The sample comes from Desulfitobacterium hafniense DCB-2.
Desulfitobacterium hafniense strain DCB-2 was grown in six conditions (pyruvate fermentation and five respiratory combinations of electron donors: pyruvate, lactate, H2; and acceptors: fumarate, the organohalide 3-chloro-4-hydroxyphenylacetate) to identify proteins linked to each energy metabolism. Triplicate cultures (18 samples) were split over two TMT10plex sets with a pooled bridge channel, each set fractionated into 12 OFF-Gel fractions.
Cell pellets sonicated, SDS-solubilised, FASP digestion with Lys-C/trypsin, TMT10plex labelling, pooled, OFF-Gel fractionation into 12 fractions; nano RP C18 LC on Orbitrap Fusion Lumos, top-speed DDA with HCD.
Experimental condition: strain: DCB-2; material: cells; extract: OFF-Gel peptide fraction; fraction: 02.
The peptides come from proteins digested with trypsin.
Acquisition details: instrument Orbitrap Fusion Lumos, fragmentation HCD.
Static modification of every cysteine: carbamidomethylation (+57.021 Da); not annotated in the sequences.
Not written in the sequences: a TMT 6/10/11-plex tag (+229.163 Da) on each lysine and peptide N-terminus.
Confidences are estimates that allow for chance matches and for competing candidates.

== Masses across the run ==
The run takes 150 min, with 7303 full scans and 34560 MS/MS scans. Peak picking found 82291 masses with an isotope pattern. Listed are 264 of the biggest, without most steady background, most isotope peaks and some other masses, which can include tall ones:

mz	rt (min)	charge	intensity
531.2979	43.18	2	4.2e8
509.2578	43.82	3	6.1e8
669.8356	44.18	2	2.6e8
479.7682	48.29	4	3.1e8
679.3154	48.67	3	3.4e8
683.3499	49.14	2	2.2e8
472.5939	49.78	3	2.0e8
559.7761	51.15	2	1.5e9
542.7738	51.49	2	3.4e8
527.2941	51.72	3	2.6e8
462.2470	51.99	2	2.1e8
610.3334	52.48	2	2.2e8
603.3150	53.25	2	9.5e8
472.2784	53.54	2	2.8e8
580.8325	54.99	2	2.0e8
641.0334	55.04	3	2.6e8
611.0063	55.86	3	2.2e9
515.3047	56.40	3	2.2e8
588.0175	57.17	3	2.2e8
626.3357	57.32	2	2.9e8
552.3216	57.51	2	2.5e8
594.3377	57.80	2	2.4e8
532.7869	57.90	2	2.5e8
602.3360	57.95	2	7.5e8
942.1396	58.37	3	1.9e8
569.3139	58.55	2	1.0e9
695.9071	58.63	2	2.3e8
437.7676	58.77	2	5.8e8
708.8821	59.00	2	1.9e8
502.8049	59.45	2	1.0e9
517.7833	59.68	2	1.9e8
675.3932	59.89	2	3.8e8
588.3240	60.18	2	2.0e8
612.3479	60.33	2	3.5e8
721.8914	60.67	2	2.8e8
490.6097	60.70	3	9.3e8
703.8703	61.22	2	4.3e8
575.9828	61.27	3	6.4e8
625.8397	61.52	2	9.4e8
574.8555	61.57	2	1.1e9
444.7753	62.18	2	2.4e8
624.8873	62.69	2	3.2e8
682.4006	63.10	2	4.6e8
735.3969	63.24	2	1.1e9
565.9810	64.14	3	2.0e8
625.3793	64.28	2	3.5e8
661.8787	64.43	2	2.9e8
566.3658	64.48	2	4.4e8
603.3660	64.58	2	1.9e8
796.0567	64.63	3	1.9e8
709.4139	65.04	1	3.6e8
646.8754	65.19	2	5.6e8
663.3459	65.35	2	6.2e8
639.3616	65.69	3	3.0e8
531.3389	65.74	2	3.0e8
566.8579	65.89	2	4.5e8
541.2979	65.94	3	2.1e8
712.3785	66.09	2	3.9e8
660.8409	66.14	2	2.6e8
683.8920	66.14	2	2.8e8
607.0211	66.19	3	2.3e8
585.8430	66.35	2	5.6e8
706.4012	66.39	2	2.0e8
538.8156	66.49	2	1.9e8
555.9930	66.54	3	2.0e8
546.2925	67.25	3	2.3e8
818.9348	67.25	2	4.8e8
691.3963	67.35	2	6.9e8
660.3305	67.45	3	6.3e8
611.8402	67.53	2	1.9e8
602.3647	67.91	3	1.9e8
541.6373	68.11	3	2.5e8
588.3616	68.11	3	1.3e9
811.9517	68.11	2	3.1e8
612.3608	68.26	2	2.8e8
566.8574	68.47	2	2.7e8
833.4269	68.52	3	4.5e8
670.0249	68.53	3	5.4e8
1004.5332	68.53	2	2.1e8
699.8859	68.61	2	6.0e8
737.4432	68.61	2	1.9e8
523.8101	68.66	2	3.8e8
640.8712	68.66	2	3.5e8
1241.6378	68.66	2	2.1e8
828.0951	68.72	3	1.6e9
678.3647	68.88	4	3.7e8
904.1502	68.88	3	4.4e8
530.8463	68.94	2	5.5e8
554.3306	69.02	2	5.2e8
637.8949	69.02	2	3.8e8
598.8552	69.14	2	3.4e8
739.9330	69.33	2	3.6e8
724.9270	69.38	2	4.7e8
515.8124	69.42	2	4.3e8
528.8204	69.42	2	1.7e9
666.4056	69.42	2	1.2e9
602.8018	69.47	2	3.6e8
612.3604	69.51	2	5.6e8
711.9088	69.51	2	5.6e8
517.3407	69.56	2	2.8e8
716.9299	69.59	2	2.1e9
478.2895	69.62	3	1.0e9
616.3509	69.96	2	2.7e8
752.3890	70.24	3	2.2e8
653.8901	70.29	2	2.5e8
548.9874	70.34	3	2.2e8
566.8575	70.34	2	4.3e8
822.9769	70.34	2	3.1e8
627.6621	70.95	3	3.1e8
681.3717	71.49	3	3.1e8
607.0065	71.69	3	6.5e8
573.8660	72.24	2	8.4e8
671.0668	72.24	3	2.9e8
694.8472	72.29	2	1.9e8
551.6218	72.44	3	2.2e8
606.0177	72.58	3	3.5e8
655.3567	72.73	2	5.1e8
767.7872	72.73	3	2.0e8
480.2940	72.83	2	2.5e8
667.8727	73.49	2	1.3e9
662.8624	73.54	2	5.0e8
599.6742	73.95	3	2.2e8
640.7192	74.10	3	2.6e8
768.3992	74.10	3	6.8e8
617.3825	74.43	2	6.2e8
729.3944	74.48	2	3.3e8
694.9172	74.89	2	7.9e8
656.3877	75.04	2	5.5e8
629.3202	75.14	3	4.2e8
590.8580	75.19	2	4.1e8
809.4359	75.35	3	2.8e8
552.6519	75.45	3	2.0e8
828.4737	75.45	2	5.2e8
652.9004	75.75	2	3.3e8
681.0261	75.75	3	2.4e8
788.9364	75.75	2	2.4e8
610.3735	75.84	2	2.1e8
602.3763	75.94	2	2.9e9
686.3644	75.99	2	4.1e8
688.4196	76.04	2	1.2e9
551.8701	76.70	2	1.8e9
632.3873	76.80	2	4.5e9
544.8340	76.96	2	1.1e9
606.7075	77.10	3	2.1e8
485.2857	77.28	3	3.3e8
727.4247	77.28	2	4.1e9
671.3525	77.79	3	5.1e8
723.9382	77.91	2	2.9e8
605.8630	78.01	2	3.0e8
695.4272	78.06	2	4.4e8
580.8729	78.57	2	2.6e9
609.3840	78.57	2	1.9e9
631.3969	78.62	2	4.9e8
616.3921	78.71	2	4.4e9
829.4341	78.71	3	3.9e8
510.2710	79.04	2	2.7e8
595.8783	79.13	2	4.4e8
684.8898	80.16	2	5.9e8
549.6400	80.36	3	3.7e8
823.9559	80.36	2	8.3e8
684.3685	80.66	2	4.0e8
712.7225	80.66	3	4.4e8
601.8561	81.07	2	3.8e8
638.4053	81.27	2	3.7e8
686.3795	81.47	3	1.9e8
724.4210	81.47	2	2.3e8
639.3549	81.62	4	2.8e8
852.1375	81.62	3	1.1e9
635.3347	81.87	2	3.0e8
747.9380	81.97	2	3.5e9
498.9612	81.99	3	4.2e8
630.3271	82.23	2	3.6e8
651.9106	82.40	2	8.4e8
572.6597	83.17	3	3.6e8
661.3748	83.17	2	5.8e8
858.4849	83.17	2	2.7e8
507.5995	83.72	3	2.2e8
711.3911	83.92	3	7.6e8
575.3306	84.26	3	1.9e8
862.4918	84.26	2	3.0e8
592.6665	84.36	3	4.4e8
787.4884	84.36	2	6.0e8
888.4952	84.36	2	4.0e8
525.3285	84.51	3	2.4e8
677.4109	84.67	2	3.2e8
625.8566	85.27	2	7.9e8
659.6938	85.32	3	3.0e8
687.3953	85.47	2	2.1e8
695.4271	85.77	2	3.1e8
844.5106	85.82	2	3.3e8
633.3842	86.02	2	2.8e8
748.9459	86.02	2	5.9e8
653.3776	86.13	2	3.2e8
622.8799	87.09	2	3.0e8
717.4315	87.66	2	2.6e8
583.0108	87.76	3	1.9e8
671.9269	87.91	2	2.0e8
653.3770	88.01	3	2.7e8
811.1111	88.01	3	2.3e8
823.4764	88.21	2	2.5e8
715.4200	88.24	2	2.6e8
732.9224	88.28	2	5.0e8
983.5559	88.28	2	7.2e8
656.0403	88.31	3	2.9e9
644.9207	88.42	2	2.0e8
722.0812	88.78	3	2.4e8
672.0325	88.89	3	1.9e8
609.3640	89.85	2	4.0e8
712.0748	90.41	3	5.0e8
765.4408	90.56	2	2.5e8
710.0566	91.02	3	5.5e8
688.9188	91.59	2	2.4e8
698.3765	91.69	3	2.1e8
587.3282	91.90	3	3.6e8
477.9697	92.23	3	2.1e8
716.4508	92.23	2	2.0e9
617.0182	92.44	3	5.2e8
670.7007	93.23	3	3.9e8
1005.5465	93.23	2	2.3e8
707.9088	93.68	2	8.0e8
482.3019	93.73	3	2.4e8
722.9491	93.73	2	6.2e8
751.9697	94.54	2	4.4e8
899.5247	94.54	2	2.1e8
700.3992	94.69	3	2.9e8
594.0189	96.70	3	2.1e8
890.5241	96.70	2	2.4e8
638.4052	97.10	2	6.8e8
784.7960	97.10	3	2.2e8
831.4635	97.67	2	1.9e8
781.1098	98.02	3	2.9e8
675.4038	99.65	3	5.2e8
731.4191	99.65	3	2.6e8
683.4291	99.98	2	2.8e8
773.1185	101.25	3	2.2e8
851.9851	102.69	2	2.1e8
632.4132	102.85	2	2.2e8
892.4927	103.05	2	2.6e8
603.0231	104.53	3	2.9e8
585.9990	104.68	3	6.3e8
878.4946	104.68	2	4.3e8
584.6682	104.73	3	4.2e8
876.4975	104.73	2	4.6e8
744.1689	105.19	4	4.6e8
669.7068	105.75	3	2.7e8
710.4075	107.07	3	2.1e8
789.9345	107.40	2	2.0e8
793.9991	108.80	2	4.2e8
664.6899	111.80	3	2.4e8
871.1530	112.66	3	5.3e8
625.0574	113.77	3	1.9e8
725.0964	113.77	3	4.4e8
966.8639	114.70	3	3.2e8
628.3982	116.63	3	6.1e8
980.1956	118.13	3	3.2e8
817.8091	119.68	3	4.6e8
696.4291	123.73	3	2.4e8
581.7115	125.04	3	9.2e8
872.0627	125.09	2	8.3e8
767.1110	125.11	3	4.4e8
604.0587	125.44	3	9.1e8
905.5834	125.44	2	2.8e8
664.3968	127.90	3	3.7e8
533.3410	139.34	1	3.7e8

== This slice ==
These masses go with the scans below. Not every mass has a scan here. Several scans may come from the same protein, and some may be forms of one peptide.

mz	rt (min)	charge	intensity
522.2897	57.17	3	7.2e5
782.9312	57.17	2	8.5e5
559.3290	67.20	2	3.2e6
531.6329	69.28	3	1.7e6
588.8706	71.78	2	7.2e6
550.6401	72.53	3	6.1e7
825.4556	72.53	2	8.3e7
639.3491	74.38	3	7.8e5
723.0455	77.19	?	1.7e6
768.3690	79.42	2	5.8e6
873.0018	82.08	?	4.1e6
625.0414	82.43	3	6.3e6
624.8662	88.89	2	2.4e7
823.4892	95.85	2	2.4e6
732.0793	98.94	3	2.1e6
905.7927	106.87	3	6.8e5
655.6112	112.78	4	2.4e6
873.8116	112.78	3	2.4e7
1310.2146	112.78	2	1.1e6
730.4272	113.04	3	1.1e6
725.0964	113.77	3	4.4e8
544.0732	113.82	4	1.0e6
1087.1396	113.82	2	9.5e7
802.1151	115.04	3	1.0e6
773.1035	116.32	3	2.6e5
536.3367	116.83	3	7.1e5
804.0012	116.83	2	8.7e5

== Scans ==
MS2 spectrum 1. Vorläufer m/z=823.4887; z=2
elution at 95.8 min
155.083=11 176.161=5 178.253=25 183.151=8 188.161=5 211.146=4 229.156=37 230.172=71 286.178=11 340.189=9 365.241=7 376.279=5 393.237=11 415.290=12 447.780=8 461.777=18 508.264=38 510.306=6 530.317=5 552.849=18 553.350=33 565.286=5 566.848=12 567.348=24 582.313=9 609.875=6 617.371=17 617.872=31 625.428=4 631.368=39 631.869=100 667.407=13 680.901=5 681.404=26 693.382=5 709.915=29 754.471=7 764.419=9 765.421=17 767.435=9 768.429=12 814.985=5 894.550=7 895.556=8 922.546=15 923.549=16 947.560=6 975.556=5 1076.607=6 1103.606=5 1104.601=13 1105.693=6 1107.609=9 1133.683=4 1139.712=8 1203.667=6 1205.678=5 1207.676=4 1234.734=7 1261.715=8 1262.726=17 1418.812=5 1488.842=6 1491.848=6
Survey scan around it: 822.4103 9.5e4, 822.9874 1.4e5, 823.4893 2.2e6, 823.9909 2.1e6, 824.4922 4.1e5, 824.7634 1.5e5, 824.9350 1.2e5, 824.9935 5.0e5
First choice: YDGKPIEVGPL
Confidence: 0.99
From: Hydrogen:quinone oxidoreductase (Dhaf_2742, B8FWF6)
Annotation: y2-H2O+ at 211.146, y2+ at 229.156, tag ion at 230.172, y3+ at 286.178, int. PIE at 340.189, a1+ at 365.241, b1+ at 393.237, b2+ at 508.264, b5++ at 510.306, int. DGK at 530.317, b3+ at 565.286, b6++ at 566.848, int. GKPI at 625.428, b7++ at 631.368, b8++ at 680.901, a4+ at 894.550, b4+ at 922.546, b4+ isotope at 923.549

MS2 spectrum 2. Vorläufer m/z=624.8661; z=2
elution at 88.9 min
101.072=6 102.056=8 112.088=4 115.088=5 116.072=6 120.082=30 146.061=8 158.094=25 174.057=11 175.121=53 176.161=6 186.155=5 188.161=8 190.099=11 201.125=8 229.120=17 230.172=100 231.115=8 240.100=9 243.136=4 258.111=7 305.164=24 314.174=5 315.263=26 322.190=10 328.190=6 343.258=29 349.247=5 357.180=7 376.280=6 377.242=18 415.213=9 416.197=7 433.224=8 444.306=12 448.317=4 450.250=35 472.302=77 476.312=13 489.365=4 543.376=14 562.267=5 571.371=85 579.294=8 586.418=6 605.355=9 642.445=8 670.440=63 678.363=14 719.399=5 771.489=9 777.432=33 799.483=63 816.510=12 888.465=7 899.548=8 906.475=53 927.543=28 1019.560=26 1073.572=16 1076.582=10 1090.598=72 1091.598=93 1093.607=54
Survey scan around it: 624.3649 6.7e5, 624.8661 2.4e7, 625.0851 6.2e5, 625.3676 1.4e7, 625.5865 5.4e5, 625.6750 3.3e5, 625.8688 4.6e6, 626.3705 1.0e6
First choice: IEVVEQFR
Confidence: 0.99
From: Hydrogen:quinone oxidoreductase (Dhaf_2742, B8FWF6)
Annotation: Q immonium at 101.072, E immonium at 102.056, R-NH3 immonium at 112.088, F immonium at 120.082, y1-NH3+ at 158.094, y1+ at 175.121, int. EV-CO at 201.125, int. EV at 229.120, tag ion at 230.172, int. EQ-H2O at 240.100, int. EQ at 258.111, y2-NH3+ at 305.164, a1+ at 315.263, y2+ at 322.190, int. EVV at 328.190, b1+ at 343.258, int. VEQ at 357.180, y3-NH3+ at 433.224, a2+ at 444.306, y3+ at 450.250, b2+ at 472.302, a3+ at 543.376, y4-NH3+ at 562.267, b3+ at 571.371, y4+ at 579.294, a4+ at 642.445, b4+ at 670.440, y5+ at 678.363, a5+ at 771.489, y6+ at 777.432, b5+ at 799.483, y7-H2O+ at 888.465, a6+ at 899.548, y7+ at 906.475, b6+ at 927.543

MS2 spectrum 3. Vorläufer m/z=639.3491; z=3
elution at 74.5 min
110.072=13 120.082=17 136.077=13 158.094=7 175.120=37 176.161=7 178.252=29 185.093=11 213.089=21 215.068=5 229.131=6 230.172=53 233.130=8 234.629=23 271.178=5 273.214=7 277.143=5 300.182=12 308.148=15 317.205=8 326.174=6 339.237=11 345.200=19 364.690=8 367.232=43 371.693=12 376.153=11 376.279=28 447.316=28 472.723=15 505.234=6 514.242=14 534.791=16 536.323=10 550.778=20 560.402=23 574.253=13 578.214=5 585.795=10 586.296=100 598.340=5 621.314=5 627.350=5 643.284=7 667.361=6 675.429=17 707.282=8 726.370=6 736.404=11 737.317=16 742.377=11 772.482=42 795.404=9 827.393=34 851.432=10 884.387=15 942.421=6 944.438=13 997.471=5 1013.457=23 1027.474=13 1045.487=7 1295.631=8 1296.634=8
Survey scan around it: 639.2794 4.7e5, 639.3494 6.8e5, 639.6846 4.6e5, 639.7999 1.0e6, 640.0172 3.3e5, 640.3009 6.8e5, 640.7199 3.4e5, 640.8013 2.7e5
First choice: HPYDSDTVPDLAK
Confidence: 0.99
From: Hydrogen:quinone oxidoreductase (Dhaf_2742, B8FWF6)
Annotation: H immonium at 110.072, Y immonium at 136.077, tag ion at 230.172, int. PDL at 326.174, a1+ at 339.237, b1+ at 367.232, b4++ at 371.693, int. PYD at 376.153, y1+ at 376.279, y2+ at 447.316, b6++ at 472.723, b7-H2O++ at 514.242, y3+ at 560.402, int. PYDSD at 578.214, b9++ at 621.314, b3+ at 627.350, y4+ at 675.429, b4+ at 742.377, y5+ at 772.482, b6+ at 944.438, b7-H2O+ at 1027.474, b7+ at 1045.487

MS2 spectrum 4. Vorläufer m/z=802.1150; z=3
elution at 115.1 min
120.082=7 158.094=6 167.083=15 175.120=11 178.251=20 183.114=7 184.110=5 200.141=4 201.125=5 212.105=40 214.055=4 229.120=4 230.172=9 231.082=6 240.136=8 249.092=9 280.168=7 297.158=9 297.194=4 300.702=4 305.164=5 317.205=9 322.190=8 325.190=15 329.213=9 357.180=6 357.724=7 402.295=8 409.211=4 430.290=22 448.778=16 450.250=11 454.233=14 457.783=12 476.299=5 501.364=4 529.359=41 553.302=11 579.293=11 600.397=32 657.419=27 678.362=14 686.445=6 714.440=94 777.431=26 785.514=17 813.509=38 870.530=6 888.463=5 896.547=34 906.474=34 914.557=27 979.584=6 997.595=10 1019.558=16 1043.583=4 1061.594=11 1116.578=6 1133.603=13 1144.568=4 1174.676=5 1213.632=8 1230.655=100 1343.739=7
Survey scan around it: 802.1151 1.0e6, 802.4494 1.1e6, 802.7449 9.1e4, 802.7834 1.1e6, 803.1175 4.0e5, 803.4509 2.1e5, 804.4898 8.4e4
Against scan 2, the neutral mass is about 1155.61 Da heavier. Recurring here: scan 2's y1+, y2+, y3+, y4+, y5+, y6+ and y7+.
First choice: SIVAGGVTM(+15.99)LPNIEVVEQFR
Confidence: 0.99
From: Hydrogen:quinone oxidoreductase (Dhaf_2742, B8FWF6)
Annotation: F immonium at 120.082, y1-NH3+ at 158.094, y1+ at 175.120, int. VT-H2O at 183.114, int. PN-CO at 184.110, int. VT at 201.125, int. PN at 212.105, int. EV at 229.120, tag ion at 230.172, int. TM(+15.99)-H2O at 231.082, int. TM(+15.99) at 249.092, y2-NH3+ at 305.164, b1+ at 317.205, y2+ at 322.190, int. LPN at 325.190, int. NIE at 357.180, a2+ at 402.295, b2+ at 430.290, y3+ at 450.250, int. PNIE at 454.233, a3+ at 501.364, b3+ at 529.359, int. PNIEV at 553.302, y4+ at 579.293, b4+ at 600.397, b5+ at 657.419, y5+ at 678.362, a6+ at 686.445, b6+ at 714.440, y6+ at 777.431, a7+ at 785.514, b7+ at 813.509, y7-H2O+ at 888.463, b8-H2O+ at 896.547, y7+ at 906.474, b8+ at 914.557, b9-CH4SO+ at 997.595, y8+ at 1019.558, b9-H2O+ at 1043.583, b9+ at 1061.594, y9-NH3+ at 1116.578, y9+ at 1133.603, b10+ at 1174.676, y10-NH3+ at 1213.632, y10+ at 1230.655, y11+ at 1343.739

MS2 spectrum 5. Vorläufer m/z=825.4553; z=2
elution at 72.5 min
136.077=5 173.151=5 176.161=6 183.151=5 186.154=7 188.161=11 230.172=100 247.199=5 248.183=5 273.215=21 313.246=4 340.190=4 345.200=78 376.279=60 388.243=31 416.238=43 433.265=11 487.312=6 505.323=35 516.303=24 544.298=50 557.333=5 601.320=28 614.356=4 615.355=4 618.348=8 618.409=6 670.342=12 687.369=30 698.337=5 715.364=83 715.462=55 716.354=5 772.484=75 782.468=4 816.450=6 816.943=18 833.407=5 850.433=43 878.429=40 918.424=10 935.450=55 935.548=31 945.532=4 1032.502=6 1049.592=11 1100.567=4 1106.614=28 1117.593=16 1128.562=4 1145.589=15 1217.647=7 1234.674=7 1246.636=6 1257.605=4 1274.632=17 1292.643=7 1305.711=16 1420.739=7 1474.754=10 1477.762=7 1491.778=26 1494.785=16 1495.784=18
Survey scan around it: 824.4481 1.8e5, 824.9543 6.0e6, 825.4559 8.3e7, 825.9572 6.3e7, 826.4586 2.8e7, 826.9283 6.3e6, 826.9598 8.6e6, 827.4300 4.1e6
First choice: DAQGNYGPLEK
Confidence: 0.99
From: Hydrogen:quinone oxidoreductase (Dhaf_2742, B8FWF6)
Annotation: Y immonium at 136.077, tag ion at 230.172, int. PLE at 340.190, b1+ at 345.200, y1+ at 376.279, a2+ at 388.243, b2+ at 416.238, y2-H2O+ at 487.312, y2+ at 505.323, a3+ at 516.303, b3+ at 544.298, b4+ at 601.320, y3+ at 618.409, a5+ at 687.369, b5-NH3+ at 698.337, b5+ at 715.364, y4+ at 715.462, y5+ at 772.484, precursor-H2O++ at 816.450, precursor-NH3++ at 816.943, a6+ at 850.433, b6+ at 878.429, b7-NH3+ at 918.424, b7+ at 935.450, y6+ at 935.548, b8+ at 1032.502, y7+ at 1049.592, y8+ at 1106.614, a9+ at 1117.593, b9-NH3+ at 1128.562, b9+ at 1145.589, y9-NH3+ at 1217.647, y9+ at 1234.674, a10+ at 1246.636, b10-NH3+ at 1257.605, b10+ at 1274.632, y10+ at 1305.711

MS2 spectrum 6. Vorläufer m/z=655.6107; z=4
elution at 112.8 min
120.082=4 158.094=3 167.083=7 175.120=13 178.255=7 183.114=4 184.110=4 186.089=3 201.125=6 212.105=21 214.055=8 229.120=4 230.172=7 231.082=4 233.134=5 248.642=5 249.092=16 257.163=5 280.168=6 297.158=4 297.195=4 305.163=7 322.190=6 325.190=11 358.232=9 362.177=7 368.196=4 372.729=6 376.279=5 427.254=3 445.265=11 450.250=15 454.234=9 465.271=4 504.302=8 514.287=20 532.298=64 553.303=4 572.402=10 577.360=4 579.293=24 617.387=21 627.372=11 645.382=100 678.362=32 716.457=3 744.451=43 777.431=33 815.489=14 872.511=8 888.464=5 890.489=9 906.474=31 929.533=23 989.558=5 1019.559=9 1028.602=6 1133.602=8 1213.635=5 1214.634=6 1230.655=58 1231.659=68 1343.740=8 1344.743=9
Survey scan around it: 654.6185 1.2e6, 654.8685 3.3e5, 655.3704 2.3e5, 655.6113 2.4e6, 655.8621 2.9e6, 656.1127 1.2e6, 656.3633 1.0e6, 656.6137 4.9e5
Against scan 4, this peptide measures about 215.09 Da heavier. Shared peaks include scan 4's y4+, y5+, y6+, y7+, y8+, y9+, y10+ and y11+. Shifted by that mass: that scan's b1+ to 532.298 (b3+ here), b2+ to 645.382 (b4+ here), b3+ to 744.451 (b5+ here), b4+ to 815.489 (b6+ here), b5+ to 872.511 (b7+ here).
First choice: QSSIVAGGVTM(+15.99)LPNIEVVEQFR
Confidence: 0.99
From: Hydrogen:quinone oxidoreductase (Dhaf_2742, B8FWF6)
Annotation: F immonium at 120.082, y1-NH3+ at 158.094, y1+ at 175.120, int. SI-H2O at 183.114, int. PN-CO at 184.110, int. AGG at 186.089, int. SI at 201.125, int. PN at 212.105, int. EV at 229.120, tag ion at 230.172, int. TM(+15.99)-H2O at 231.082, int. TM(+15.99) at 249.092, y2-NH3+ at 305.163, y2+ at 322.190, int. LPN at 325.190, b1+ at 358.232, int. TM(+15.99)L at 362.177, b2-H2O+ at 427.254, b2+ at 445.265, y3+ at 450.250, int. PNIE at 454.234, a3+ at 504.302, b3-H2O+ at 514.287, b3+ at 532.298, int. PNIEV at 553.303, y4+ at 579.293, a4+ at 617.387, b4-H2O+ at 627.372, b4+ at 645.382, y5+ at 678.362, a5+ at 716.457, b5+ at 744.451, y6+ at 777.431, b6+ at 815.489, b7+ at 872.511, y7-H2O+ at 888.464, y7+ at 906.474, b8+ at 929.533, y8+ at 1019.559, b9+ at 1028.602, y9+ at 1133.602, y10-NH3+ at 1213.635, y10-NH3+ isotope at 1214.634, y10+ at 1230.655, y10+ isotope at 1231.659, y11+ at 1343.740, y11+ isotope at 1344.743

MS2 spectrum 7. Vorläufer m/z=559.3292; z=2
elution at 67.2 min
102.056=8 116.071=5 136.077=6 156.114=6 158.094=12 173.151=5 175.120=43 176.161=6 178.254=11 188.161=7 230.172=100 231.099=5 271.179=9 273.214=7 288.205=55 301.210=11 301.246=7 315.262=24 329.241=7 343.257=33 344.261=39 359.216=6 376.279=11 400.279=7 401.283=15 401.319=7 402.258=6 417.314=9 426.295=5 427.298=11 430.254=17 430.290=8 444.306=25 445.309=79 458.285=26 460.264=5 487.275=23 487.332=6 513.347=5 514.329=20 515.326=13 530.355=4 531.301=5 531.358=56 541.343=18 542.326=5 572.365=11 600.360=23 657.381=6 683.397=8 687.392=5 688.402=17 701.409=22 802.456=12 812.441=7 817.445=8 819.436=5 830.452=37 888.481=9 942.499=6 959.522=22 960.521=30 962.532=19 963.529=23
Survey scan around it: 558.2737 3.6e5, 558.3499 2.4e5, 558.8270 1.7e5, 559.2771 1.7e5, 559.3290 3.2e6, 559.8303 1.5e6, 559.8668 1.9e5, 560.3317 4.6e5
First choice: AEGITEIR
Confidence: 0.95
From: Malate dehydrogenase (Dhaf_4412, B8FVL5)
Annotation: E immonium at 102.056, y1-NH3+ at 158.094, y1+ at 175.120, tag ion at 230.172, y2-NH3+ at 271.179, a1+ at 273.214, y2+ at 288.205, b1+ at 301.210, a2+ at 402.258, b2+ at 430.254, b3+ at 487.275, a4+ at 572.365, b4+ at 600.360, b5-H2O+ at 683.397, y6+ at 688.402, b5+ at 701.409, a6+ at 802.456, b6-H2O+ at 812.441, y7+ at 817.445, b6+ at 830.452

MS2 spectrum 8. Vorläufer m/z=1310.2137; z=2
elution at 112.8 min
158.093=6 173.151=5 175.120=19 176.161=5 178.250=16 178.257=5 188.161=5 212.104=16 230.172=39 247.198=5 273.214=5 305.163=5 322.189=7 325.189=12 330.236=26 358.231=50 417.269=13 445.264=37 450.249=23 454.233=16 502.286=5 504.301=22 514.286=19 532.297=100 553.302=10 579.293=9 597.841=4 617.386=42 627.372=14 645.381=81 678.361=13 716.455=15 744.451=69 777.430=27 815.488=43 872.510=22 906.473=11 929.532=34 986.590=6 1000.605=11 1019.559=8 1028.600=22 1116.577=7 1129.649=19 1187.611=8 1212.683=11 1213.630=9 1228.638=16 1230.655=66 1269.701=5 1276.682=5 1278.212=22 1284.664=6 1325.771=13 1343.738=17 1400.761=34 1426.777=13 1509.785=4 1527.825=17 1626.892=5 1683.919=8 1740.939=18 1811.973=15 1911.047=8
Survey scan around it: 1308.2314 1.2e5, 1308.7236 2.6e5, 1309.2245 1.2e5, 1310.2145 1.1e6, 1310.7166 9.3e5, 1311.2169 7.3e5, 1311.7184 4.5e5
Same neutral mass as scan 6, in a different charge state and at about the same time. Shared peaks include that scan's y3+, y4+, y5+, y6+, y7+, y8+, y10+ and y11+.
First choice: QSSIVAGGVTM(+15.99)LPNIEVVEQFR
Confidence: 0.99
From: Hydrogen:quinone oxidoreductase (Dhaf_2742, B8FWF6)
Annotation: y1-NH3+ at 158.093, y1+ at 175.120, int. PN at 212.104, tag ion at 230.172, y2-NH3+ at 305.163, y2+ at 322.189, int. LPN at 325.189, a1+ at 330.236, b1+ at 358.231, a2+ at 417.269, b2+ at 445.264, y3+ at 450.249, int. PNIE at 454.233, a3+ at 504.301, b3-H2O+ at 514.286, b3+ at 532.297, int. PNIEV at 553.302, y4+ at 579.293, a4+ at 617.386, b4-H2O+ at 627.372, b4+ at 645.381, y5+ at 678.361, a5+ at 716.455, b5+ at 744.451, y6+ at 777.430, b6+ at 815.488, b7+ at 872.510, y7+ at 906.473, b8+ at 929.532, a9+ at 1000.605, y8+ at 1019.559, b9+ at 1028.600, y9-NH3+ at 1116.577, b10+ at 1129.649, b11-CH4SO+ at 1212.683, y10-NH3+ at 1213.630, y10+ at 1230.655, b11+ at 1276.682, precursor-CH4SO++ at 1278.212, b12-CH4SO+ at 1325.771, y11+ at 1343.738, y12-CH4SO+ at 1426.777, y13-CH4SO+ at 1527.825, y14-CH4SO+ at 1626.892, y15-CH4SO+ at 1683.919, y16-CH4SO+ at 1740.939, y17-CH4SO+ at 1811.973, y18-CH4SO+ at 1911.047

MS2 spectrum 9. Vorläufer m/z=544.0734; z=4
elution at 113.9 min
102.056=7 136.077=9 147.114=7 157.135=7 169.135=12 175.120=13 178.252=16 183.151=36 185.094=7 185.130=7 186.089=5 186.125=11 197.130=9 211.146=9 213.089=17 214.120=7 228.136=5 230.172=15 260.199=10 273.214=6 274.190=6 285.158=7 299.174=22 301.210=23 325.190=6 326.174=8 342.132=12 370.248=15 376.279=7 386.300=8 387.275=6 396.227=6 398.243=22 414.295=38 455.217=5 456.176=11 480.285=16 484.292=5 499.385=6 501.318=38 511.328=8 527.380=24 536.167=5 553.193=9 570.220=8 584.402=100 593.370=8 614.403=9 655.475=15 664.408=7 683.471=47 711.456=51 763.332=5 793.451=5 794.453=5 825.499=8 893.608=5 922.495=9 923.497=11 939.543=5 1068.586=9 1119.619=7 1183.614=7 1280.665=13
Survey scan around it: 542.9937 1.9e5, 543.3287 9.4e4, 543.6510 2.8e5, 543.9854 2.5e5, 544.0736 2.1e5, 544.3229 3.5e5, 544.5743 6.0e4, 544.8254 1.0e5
First choice: ALIGVPIPDENNPINIVR
Confidence: 0.99
From: Hydrogen:quinone oxidoreductase (Dhaf_2742, B8FWF6)
Annotation: E immonium at 102.056, int. VP-CO at 169.135, y1+ at 175.120, int. PI-CO at 183.151, int. PD-CO at 185.094, int. VP at 197.130, int. PI at 211.146, int. PD at 213.089, int. IN at 228.136, tag ion at 230.172, a1+ at 273.214, y2+ at 274.190, b1+ at 301.210, int. NPI at 325.190, int. IPD at 326.174, int. PDE at 342.132, y3-NH3+ at 370.248, a2+ at 386.300, y3+ at 387.275, b2+ at 414.295, int. IPDE at 455.217, int. PDEN at 456.176, y4-NH3+ at 484.292, a3+ at 499.385, y4+ at 501.318, b3+ at 527.380, int. PDENN at 570.220, b4+ at 584.402, y5+ at 614.403, a5+ at 655.475, b5+ at 683.471, y6+ at 711.456, y7+ at 825.499, b7+ at 893.608, y8+ at 939.543, y9+ at 1068.586, y10+ at 1183.614, y11+ at 1280.665

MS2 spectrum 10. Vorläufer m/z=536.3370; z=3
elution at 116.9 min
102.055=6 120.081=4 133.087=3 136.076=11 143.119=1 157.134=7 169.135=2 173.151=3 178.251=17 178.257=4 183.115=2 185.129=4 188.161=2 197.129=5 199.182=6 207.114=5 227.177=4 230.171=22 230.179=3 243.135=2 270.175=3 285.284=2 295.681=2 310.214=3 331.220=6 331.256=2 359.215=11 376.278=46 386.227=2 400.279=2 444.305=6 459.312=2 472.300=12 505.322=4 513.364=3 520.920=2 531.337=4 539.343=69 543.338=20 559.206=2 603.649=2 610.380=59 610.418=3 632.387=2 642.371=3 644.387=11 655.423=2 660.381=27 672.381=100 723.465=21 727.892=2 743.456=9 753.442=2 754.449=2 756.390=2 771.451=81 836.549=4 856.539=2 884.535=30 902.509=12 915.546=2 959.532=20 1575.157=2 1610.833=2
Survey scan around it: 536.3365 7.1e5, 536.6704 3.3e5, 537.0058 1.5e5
First choice: ELAEVLLAYK
Confidence: 0.99
From: HTH-type transcriptional regulatory protein TyrR (Dhaf_0365, B8G1Q9)
Annotation: E immonium at 102.055, Y immonium at 136.076, int. LA-CO at 157.134, int. LA at 185.129, int. LL-CO at 199.182, int. LL at 227.177, tag ion at 230.171, y2++ at 270.175, a1+ at 331.220, b1+ at 359.215, y1+ at 376.278, a2+ at 444.305, b2+ at 472.300, y2+ at 539.343, b3+ at 543.338, y3+ at 610.380, a4+ at 644.387, b4+ at 672.381, y4+ at 723.465, a5+ at 743.456, b5-H2O+ at 753.442, b5+ at 771.451, y5+ at 836.549, a6+ at 856.539, b6+ at 884.535

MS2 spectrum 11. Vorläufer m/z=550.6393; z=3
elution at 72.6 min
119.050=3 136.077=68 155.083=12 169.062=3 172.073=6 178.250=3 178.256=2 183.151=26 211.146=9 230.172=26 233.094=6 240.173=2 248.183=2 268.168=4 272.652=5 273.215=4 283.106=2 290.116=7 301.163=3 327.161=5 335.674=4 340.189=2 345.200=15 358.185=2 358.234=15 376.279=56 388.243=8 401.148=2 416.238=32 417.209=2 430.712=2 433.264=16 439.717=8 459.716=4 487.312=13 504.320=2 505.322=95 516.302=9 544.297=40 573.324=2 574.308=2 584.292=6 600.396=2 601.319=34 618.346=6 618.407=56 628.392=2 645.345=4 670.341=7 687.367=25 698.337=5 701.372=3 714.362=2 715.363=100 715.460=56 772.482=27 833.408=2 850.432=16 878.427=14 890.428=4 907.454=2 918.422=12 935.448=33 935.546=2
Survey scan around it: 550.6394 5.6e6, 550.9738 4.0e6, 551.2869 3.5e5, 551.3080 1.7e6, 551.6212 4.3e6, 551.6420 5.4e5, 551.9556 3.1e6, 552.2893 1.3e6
Same neutral mass as scan 5, in a different charge state and at about the same time. The peaks in common include scan 5's b6+, b7+, y1+, y2+, y3+, y4+, y5+ and y6+.
First choice: DAQGNYGPLEK
Confidence: 0.99
From: Hydrogen:quinone oxidoreductase (Dhaf_2742, B8FWF6)
Annotation: Y immonium at 136.077, int. GP at 155.083, int. GN at 172.073, int. PL-CO at 183.151, int. PL at 211.146, tag ion at 230.172, int. GPL at 268.168, int. PLE at 340.189, b1+ at 345.200, y4++ at 358.234, y1+ at 376.279, a2+ at 388.243, b2+ at 416.238, y2-H2O+ at 487.312, y2+ at 505.322, a3+ at 516.302, b3+ at 544.297, a4+ at 573.324, b4-NH3+ at 584.292, y3-H2O+ at 600.396, b4+ at 601.319, y3+ at 618.407, a5+ at 687.367, b5-NH3+ at 698.337, b5+ at 715.363, y4+ at 715.460, y5+ at 772.482, a6+ at 850.432, b6+ at 878.427, a7+ at 907.454, b7-NH3+ at 918.422, b7+ at 935.448, y6+ at 935.546

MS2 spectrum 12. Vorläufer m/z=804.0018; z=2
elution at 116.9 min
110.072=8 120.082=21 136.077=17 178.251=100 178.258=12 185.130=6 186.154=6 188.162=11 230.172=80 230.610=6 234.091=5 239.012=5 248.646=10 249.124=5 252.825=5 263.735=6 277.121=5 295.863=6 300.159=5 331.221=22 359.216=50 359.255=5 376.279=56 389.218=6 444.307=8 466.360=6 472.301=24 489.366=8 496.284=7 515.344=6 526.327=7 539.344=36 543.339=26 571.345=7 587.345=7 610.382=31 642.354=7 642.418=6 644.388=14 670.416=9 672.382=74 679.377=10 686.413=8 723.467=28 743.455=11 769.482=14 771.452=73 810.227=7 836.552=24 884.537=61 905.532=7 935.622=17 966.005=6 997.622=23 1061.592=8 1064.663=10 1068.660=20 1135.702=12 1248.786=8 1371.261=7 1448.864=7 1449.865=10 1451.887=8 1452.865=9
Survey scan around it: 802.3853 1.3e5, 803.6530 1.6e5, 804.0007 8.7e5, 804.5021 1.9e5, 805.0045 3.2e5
Same neutral mass as scan 10, at another charge and at about the same time. Shared peaks include that scan's b4+, b5+, b6+, y1+, y2+, y3+, y4+ and y5+.
First choice: ELAEVLLAYK
Confidence: 0.99
From: HTH-type transcriptional regulatory protein TyrR (Dhaf_0365, B8G1Q9)
Annotation: Y immonium at 136.077, int. LA at 185.130, tag ion at 230.172, int. AEV at 300.159, a1+ at 331.221, b1+ at 359.216, y1-NH3+ at 359.255, y1+ at 376.279, a2+ at 444.307, b2+ at 472.301, a3+ at 515.344, y2+ at 539.344, b3+ at 543.339, y3+ at 610.382, a4+ at 644.388, b4+ at 672.382, y4+ at 723.467, a5+ at 743.455, b5+ at 771.452, y5+ at 836.552, b6+ at 884.537, y6+ at 935.622, b7+ at 997.622, y7+ at 1064.663, b8+ at 1068.660, y8+ at 1135.702, y9+ at 1248.786

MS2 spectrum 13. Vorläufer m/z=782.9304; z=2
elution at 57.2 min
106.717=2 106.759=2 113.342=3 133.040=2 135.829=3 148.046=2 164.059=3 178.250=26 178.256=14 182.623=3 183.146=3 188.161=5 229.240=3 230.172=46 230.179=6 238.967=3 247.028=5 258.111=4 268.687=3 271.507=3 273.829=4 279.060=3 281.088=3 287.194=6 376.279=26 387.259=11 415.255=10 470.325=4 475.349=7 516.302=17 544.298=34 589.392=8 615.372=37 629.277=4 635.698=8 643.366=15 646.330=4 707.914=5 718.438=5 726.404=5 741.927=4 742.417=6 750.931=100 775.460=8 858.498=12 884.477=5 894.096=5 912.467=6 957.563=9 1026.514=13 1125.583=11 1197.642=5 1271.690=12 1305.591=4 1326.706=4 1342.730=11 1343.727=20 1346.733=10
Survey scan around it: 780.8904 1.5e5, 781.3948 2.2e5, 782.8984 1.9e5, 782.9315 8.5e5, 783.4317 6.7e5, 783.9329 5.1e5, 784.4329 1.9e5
First choice: GQEVM(+15.99)GENVK
Confidence: 0.99
From: HTH-type transcriptional regulatory protein TyrR (Dhaf_0365, B8G1Q9)
Annotation: tag ion at 230.172, b1+ at 287.194, y1+ at 376.279, a2+ at 387.259, b2+ at 415.255, y2+ at 475.349, a3+ at 516.302, b3+ at 544.298, y3+ at 589.392, a4+ at 615.372, b4+ at 643.366, y4+ at 718.438, b5-CH4SO+ at 726.404, precursor-CH4SO++ at 750.931, y5+ at 775.460, y6-CH4SO+ at 858.498, b7-CH4SO+ at 912.467, y7-CH4SO+ at 957.563, b8-CH4SO+ at 1026.514, b9-CH4SO+ at 1125.583

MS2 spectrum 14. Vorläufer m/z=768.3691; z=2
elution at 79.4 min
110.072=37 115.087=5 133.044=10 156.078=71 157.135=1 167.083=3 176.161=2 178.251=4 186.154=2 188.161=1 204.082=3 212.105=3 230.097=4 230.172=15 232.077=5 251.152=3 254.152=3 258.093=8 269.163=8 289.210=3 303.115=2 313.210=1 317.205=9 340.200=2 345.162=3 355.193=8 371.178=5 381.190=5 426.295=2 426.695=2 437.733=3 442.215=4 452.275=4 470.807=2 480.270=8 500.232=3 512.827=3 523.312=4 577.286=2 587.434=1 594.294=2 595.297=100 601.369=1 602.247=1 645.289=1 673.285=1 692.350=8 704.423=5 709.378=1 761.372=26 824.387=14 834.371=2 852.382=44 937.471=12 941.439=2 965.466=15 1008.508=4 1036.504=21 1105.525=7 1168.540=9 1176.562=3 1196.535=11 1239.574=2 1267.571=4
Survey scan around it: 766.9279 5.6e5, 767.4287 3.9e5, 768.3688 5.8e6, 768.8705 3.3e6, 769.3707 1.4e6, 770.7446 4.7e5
First choice: SYDPCLACAIH
Confidence: 0.99
From: Hydrogen:quinone oxidoreductase (Dhaf_2742, B8FWF6)
Annotation: H immonium at 110.072, C(cam) immonium at 133.044, y1+ at 156.078, int. AC-CO at 204.082, int. PC-CO at 230.097, tag ion at 230.172, int. AC at 232.077, y2-H2O+ at 251.152, int. PC at 258.093, y2+ at 269.163, a1+ at 289.210, int. ACA at 303.115, b1+ at 317.205, y3+ at 340.200, int. CLA at 345.162, int. PCL at 371.178, int. PCLA at 442.215, a2+ at 452.275, b2+ at 480.270, y4+ at 500.232, b3-H2O+ at 577.286, b3+ at 595.297, int. PCLAC at 602.247, int. PCLACA at 673.285, b4+ at 692.350, a5+ at 824.387, b5-H2O+ at 834.371, b5+ at 852.382, a6+ at 937.471, y8+ at 941.439, b6+ at 965.466, a7+ at 1008.508, b7+ at 1036.504, a8+ at 1168.540, b8+ at 1196.535, a9+ at 1239.574, b9+ at 1267.571

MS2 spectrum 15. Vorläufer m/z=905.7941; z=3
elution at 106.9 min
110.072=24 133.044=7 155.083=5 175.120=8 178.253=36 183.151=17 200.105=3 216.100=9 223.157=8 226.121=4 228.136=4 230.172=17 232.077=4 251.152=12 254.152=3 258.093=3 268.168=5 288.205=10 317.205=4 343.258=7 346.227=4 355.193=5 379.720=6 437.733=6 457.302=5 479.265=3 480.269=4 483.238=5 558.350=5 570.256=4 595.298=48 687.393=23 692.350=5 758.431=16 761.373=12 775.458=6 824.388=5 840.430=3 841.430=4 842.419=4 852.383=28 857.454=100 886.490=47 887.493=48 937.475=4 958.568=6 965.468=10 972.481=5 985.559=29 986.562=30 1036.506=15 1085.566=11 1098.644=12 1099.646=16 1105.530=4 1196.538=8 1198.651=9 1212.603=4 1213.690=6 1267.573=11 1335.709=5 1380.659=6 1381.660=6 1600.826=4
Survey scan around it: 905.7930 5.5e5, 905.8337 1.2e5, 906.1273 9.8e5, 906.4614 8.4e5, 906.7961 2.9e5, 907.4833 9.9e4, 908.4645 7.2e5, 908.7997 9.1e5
Compared with scan 14, the neutral mass is about 1179.64 Da heavier. Recurring here: that scan's b2+, b3+, b4+, b5+, b6+, b7+, b8+ and b9+. Shifted by that mass: that scan's y1+ to 1335.709 (y11+ here).
First choice: SYDPCLACAIHLIDPQTNEIR
Confidence: 0.99
From: Hydrogen:quinone oxidoreductase (Dhaf_2742, B8FWF6)
Annotation: H immonium at 110.072, C(cam) immonium at 133.044, y1+ at 175.120, tag ion at 230.172, y2+ at 288.205, b1+ at 317.205, int. HLID at 479.265, b2+ at 480.269, int. PQTNE at 570.256, b3+ at 595.298, b4+ at 692.350, a5+ at 824.388, y14++ at 840.430, b5+ at 852.383, y7+ at 857.454, a6+ at 937.475, b6+ at 965.468, y8+ at 972.481, b7+ at 1036.506, y9+ at 1085.566, b8+ at 1196.538, y10+ at 1198.651, b9+ at 1267.573, y11+ at 1335.709, b10+ at 1380.659, b10+ isotope at 1381.660

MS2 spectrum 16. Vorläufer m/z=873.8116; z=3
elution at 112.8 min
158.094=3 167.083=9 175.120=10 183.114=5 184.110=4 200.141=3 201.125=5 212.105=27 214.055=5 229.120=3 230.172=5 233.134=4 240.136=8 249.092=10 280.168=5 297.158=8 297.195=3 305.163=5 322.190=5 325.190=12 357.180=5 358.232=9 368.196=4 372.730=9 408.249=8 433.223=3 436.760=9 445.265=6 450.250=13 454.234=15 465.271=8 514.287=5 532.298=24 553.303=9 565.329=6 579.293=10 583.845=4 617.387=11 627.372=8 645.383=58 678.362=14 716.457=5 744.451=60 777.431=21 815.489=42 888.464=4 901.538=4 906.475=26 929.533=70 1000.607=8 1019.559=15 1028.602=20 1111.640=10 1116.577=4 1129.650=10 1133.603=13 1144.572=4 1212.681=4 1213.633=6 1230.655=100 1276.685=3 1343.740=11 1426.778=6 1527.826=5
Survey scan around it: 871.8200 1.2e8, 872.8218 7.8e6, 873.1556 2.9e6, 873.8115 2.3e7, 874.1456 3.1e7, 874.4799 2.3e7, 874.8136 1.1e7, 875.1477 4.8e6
The same neutral mass as scan 8, at another charge and at about the same time. The peaks in common include scan 8's y3+, y4+, y5+, y6+, y7+, y8+, y10+ and y11+.
First choice: QSSIVAGGVTM(+15.99)LPNIEVVEQFR
Confidence: 0.99
From: Hydrogen:quinone oxidoreductase (Dhaf_2742, B8FWF6)
Annotation: y1-NH3+ at 158.094, y1+ at 175.120, int. SI-H2O at 183.114, int. PN-CO at 184.110, int. SI at 201.125, int. PN at 212.105, int. EV at 229.120, tag ion at 230.172, int. TM(+15.99) at 249.092, y2-NH3+ at 305.163, y2+ at 322.190, int. LPN at 325.190, int. NIE at 357.180, b1+ at 358.232, y3-NH3+ at 433.223, b2+ at 445.265, y3+ at 450.250, int. PNIE at 454.234, b3-H2O+ at 514.287, b3+ at 532.298, int. PNIEV at 553.303, y4+ at 579.293, a4+ at 617.387, b4-H2O+ at 627.372, b4+ at 645.383, y5+ at 678.362, a5+ at 716.457, b5+ at 744.451, y6+ at 777.431, b6+ at 815.489, y7-H2O+ at 888.464, a8+ at 901.538, y7+ at 906.475, b8+ at 929.533, a9+ at 1000.607, y8+ at 1019.559, b9+ at 1028.602, b10-H2O+ at 1111.640, y9-NH3+ at 1116.577, b10+ at 1129.650, y9+ at 1133.603, b11-CH4SO+ at 1212.681, y10-NH3+ at 1213.633, y10+ at 1230.655, b11+ at 1276.685, y11+ at 1343.740, y12-CH4SO+ at 1426.778, y13-CH4SO+ at 1527.826

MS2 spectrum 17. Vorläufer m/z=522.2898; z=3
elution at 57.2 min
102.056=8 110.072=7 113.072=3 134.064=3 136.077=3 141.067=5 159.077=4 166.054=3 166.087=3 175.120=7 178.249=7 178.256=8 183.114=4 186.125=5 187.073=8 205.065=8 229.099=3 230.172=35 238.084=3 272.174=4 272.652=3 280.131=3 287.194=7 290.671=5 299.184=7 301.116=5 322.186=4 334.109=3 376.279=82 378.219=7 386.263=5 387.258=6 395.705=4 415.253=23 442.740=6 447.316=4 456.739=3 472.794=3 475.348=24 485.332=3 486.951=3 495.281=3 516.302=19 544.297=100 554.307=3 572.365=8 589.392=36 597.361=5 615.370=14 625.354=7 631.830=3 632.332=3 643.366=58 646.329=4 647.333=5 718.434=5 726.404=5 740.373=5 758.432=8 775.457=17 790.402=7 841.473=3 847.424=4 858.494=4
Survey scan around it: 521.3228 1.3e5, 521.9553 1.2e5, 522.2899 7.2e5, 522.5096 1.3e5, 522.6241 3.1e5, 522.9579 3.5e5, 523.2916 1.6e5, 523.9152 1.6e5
The same neutral mass as scan 13, at another charge and at about the same time. Shared peaks include scan 13's b2+, b3+, b4+, y1+, y2+, y3+, y4+ and y5+.
First choice: GQEVM(+15.99)GENVK
Confidence: 0.99
From: HTH-type transcriptional regulatory protein TyrR (Dhaf_0365, B8G1Q9)
Annotation: E immonium at 102.056, int. GE-CO at 159.077, int. GE at 187.073, int. M(+15.99)G at 205.065, tag ion at 230.172, b1+ at 287.194, int. GEN at 301.116, int. M(+15.99)GE at 334.109, y1+ at 376.279, a2+ at 387.258, b2+ at 415.253, y2+ at 475.348, a3+ at 516.302, b3+ at 544.297, y3-NH3+ at 572.365, y3+ at 589.392, a4+ at 615.370, b4-H2O+ at 625.354, b4+ at 643.366, y4+ at 718.434, b5-CH4SO+ at 726.404, y5-NH3+ at 758.432, y5+ at 775.457, b5+ at 790.402, b6+ at 847.424, y6-CH4SO+ at 858.494

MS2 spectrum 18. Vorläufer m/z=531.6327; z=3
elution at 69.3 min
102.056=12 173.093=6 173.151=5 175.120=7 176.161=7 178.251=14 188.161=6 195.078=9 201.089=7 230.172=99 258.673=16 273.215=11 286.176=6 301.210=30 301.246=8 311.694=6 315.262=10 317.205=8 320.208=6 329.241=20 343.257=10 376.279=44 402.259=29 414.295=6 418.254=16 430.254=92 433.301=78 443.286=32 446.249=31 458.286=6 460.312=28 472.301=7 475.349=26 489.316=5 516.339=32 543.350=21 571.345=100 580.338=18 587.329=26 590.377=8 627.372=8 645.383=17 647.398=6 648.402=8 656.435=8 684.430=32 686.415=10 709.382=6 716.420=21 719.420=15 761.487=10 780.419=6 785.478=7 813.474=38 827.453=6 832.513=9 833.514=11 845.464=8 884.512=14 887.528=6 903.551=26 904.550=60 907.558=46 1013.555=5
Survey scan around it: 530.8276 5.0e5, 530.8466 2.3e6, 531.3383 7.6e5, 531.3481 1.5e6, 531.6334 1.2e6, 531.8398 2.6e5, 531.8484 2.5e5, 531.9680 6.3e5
First choice: VNQLEAEM(+15.99)GK
Confidence: 0.99
From: Hydrogen:quinone oxidoreductase (Dhaf_2742, B8FWF6)
Annotation: E immonium at 102.056, tag ion at 230.172, a1+ at 301.246, b1+ at 329.241, y1+ at 376.279, y2+ at 433.301, b2+ at 443.286, y3-CH4SO+ at 516.339, a3+ at 543.350, b3+ at 571.345, y3+ at 580.338, y4-CH4SO+ at 645.383, a4+ at 656.435, b4+ at 684.430, y4+ at 709.382, y5-CH4SO+ at 716.420, y5+ at 780.419, a5+ at 785.478, b5+ at 813.474, y6-CH4SO+ at 845.464, b6+ at 884.512, b7+ at 1013.555

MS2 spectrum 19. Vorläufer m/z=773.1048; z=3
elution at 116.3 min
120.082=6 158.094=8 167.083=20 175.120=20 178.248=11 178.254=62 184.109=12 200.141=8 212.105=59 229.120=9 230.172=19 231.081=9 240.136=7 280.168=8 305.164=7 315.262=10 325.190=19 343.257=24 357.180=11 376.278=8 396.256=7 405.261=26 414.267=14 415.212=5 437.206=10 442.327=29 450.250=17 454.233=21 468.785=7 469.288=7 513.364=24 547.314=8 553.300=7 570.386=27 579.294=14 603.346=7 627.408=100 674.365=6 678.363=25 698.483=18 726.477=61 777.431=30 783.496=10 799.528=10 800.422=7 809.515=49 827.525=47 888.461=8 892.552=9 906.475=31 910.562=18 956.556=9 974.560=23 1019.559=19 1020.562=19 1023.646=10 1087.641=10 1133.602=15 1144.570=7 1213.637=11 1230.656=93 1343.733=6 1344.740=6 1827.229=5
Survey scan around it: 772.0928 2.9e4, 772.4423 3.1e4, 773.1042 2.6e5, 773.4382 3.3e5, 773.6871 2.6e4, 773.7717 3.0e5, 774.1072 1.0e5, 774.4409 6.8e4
Against scan 4, this peptide measures about 87.03 Da lighter. The peaks in common include that scan's y4+, y5+, y6+, y7+, y8+, y9+, y10+ and y11+. Shifted by that mass: that scan's b2+ to 343.257 (b1+ here), b3+ to 442.327 (b2+ here), b4+ to 513.364 (b3+ here), b5+ to 570.386 (b4+ here), b6+ to 627.408 (b5+ here).
First choice: IVAGGVTM(+15.99)LPNIEVVEQFR
Confidence: 0.99
From: Hydrogen:quinone oxidoreductase (Dhaf_2742, B8FWF6)
Annotation: F immonium at 120.082, y1-NH3+ at 158.094, y1+ at 175.120, int. PN-CO at 184.109, int. PN at 212.105, int. EV at 229.120, tag ion at 230.172, y2-NH3+ at 305.164, a1+ at 315.262, int. LPN at 325.190, b1+ at 343.257, int. NIE at 357.180, b2+ at 442.327, y3+ at 450.250, int. PNIE at 454.233, b3+ at 513.364, int. PNIEV at 553.300, b4+ at 570.386, y4+ at 579.294, b5+ at 627.408, y5+ at 678.363, a6+ at 698.483, b6+ at 726.477, y6+ at 777.431, a7+ at 799.528, b7-H2O+ at 809.515, b7+ at 827.525, y7-H2O+ at 888.461, y7+ at 906.475, b8-CH4SO+ at 910.562, b8-H2O+ at 956.556, b8+ at 974.560, y8+ at 1019.559, y8+ isotope at 1020.562, b9-CH4SO+ at 1023.646, b9+ at 1087.641, y9+ at 1133.602, y10-NH3+ at 1213.637, y10+ at 1230.656, y11+ at 1343.733, y11+ isotope at 1344.740

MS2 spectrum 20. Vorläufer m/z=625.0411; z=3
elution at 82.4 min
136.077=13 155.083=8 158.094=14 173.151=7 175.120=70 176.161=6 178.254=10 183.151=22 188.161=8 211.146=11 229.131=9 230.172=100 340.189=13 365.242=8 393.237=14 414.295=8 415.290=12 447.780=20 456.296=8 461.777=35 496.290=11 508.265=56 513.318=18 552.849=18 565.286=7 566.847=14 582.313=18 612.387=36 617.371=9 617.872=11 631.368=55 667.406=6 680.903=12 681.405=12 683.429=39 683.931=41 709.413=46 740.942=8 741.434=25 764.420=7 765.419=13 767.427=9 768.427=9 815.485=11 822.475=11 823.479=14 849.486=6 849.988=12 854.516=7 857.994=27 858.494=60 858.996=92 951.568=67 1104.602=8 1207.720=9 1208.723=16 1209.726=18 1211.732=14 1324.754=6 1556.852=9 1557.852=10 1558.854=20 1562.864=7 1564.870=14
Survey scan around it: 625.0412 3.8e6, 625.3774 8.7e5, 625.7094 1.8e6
Relative to scan 1, the neutral mass is about 227.14 Da heavier. Shared peaks include that scan's b1+, b2+, b3+, b6++, b7++ and b8++. Shifted by that mass: that scan's y2+ to 456.296 (y4+ here), y3+ to 513.318 (y5+ here).
First choice: YDGKPIEVGPLAR
Confidence: 0.99
From: Hydrogen:quinone oxidoreductase (Dhaf_2742, B8FWF6)
Annotation: Y immonium at 136.077, int. GP at 155.083, y1-NH3+ at 158.094, y1+ at 175.120, int. PI-CO at 183.151, int. PI at 211.146, y2-NH3+ at 229.131, tag ion at 230.172, int. PIE at 340.189, a1+ at 365.242, b1+ at 393.237, int. GK at 415.290, y4+ at 456.296, b4++ at 461.777, y5-NH3+ at 496.290, b2+ at 508.265, y5+ at 513.318, b3+ at 565.286, b6++ at 566.847, y6+ at 612.387, b7++ at 631.368, b8++ at 680.903, b8++ isotope at 681.405, y11++ at 683.429, y11++ isotope at 683.931, b9++ at 709.413, y12++ at 740.942, y7+ at 741.434, y8+ at 854.516, y9+ at 951.568

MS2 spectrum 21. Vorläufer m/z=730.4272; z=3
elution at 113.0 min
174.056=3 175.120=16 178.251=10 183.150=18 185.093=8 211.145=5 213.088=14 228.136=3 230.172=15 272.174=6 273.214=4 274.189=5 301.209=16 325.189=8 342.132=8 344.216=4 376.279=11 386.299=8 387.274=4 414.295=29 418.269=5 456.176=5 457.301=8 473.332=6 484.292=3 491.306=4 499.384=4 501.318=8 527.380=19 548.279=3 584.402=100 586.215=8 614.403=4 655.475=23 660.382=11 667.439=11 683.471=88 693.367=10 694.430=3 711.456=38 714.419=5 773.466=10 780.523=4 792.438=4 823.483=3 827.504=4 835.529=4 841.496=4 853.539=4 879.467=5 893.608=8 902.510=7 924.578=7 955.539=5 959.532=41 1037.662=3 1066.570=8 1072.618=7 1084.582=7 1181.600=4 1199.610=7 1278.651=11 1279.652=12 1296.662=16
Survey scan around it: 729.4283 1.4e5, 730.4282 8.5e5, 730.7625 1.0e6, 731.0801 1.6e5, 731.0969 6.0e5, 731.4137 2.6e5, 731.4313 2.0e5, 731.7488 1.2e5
First choice: unidentified

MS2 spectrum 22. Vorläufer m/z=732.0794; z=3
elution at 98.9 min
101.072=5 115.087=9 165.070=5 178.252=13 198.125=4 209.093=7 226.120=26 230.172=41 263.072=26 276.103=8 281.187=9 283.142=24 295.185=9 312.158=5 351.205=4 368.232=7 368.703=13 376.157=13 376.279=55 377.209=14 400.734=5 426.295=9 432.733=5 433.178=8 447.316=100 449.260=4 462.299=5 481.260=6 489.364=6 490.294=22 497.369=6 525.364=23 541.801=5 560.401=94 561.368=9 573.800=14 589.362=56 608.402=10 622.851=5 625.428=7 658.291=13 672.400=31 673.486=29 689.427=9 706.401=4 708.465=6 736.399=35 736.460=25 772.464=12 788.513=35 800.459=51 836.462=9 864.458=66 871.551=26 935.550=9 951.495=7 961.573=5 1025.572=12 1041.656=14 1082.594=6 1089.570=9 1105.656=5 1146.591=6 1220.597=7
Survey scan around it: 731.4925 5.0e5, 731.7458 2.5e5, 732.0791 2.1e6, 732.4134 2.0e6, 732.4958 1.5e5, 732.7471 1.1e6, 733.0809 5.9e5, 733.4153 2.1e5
First choice: M(+31.99)LVMQPQGLM(+15.99)DIIAK
Confidence: 0.65
Next best: MLVM(+31.99)QPQGLM(+15.99)DIIAK, probability 0.25
From: Hydrogen:quinone oxidoreductase (Dhaf_2742, B8FWF6)
Annotation under the best match: Q immonium at 101.072, int. QP-CO at 198.125, int. QP at 226.120, tag ion at 230.172, int. M(+15.99)D at 263.072, int. PQG at 283.142, int. LM(+15.99)D at 376.157, y1+ at 376.279, int. GLM(+15.99)D at 433.178, y2+ at 447.316, y3+ at 560.401, int. PQGLM(+15.99)D at 658.291, y4+ at 673.486, b4+ at 736.399, y5+ at 788.513, y13-NH3++ at 836.462, b5+ at 864.458, y6-CH4SO+ at 871.551, y6+ at 935.550, y8-CH4SO+ at 1041.656, b7+ at 1089.570, y8+ at 1105.656, b8+ at 1146.591

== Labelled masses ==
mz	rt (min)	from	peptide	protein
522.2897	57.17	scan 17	GQEVM(+15.99)GENVK	HTH-type transcriptional regulatory protein TyrR (B8G1Q9)
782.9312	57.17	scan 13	GQEVM(+15.99)GENVK	HTH-type transcriptional regulatory protein TyrR (B8G1Q9)
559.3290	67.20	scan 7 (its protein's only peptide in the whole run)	AEGITEIR	Malate dehydrogenase (B8FVL5) (rests on one peptide)
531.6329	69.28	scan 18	VNQLEAEM(+15.99)GK	Hydrogen:quinone oxidoreductase (B8FWF6)
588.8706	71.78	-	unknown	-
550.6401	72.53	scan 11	DAQGNYGPLEK	Hydrogen:quinone oxidoreductase (B8FWF6)
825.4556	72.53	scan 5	DAQGNYGPLEK	Hydrogen:quinone oxidoreductase (B8FWF6)
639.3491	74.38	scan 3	HPYDSDTVPDLAK	Hydrogen:quinone oxidoreductase (B8FWF6)
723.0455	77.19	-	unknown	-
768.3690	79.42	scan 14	SYDPCLACAIH	Hydrogen:quinone oxidoreductase (B8FWF6)
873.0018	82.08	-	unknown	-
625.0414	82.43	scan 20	YDGKPIEVGPLAR	Hydrogen:quinone oxidoreductase (B8FWF6)
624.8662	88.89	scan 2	IEVVEQFR	Hydrogen:quinone oxidoreductase (B8FWF6)
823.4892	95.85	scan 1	YDGKPIEVGPL	Hydrogen:quinone oxidoreductase (B8FWF6)
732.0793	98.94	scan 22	M(+31.99)LVMQPQGLM(+15.99)DIIAK (site uncertain)	Hydrogen:quinone oxidoreductase (B8FWF6)
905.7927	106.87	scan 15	SYDPCLACAIHLIDPQTNEIR	Hydrogen:quinone oxidoreductase (B8FWF6)
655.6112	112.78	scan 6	QSSIVAGGVTM(+15.99)LPNIEVVEQFR	Hydrogen:quinone oxidoreductase (B8FWF6)
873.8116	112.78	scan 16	QSSIVAGGVTM(+15.99)LPNIEVVEQFR	Hydrogen:quinone oxidoreductase (B8FWF6)
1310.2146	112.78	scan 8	QSSIVAGGVTM(+15.99)LPNIEVVEQFR	Hydrogen:quinone oxidoreductase (B8FWF6)
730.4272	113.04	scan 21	unknown	-
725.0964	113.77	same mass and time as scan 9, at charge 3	ALIGVPIPDENNPINIVR	Hydrogen:quinone oxidoreductase (B8FWF6)
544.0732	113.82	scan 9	ALIGVPIPDENNPINIVR	Hydrogen:quinone oxidoreductase (B8FWF6)
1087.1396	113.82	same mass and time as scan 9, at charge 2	ALIGVPIPDENNPINIVR	Hydrogen:quinone oxidoreductase (B8FWF6)
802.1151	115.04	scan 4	SIVAGGVTM(+15.99)LPNIEVVEQFR	Hydrogen:quinone oxidoreductase (B8FWF6)
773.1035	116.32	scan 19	IVAGGVTM(+15.99)LPNIEVVEQFR	Hydrogen:quinone oxidoreductase (B8FWF6)
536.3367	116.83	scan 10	ELAEVLLAYK	HTH-type transcriptional regulatory protein TyrR (B8G1Q9)
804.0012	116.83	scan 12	ELAEVLLAYK	HTH-type transcriptional regulatory protein TyrR (B8G1Q9)

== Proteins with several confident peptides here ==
- Scans 1, 2, 3, 4, 5, 6, 8, 9, 11, 14, 15, 16, 18, 19, 20 and 22: 13 peptides of Hydrogen:quinone oxidoreductase (Dhaf_2742, B8FWF6). These scans cover residues 198-219, 315-327, 339-366, 395-404, 461-489 and 493-513 of its 518 residues.
- Scans 10, 12, 13 and 17: 2 peptides of HTH-type transcriptional regulatory protein TyrR (Dhaf_0365, B8G1Q9). These scans cover residues 50-59 and 357-366 of its 464 residues.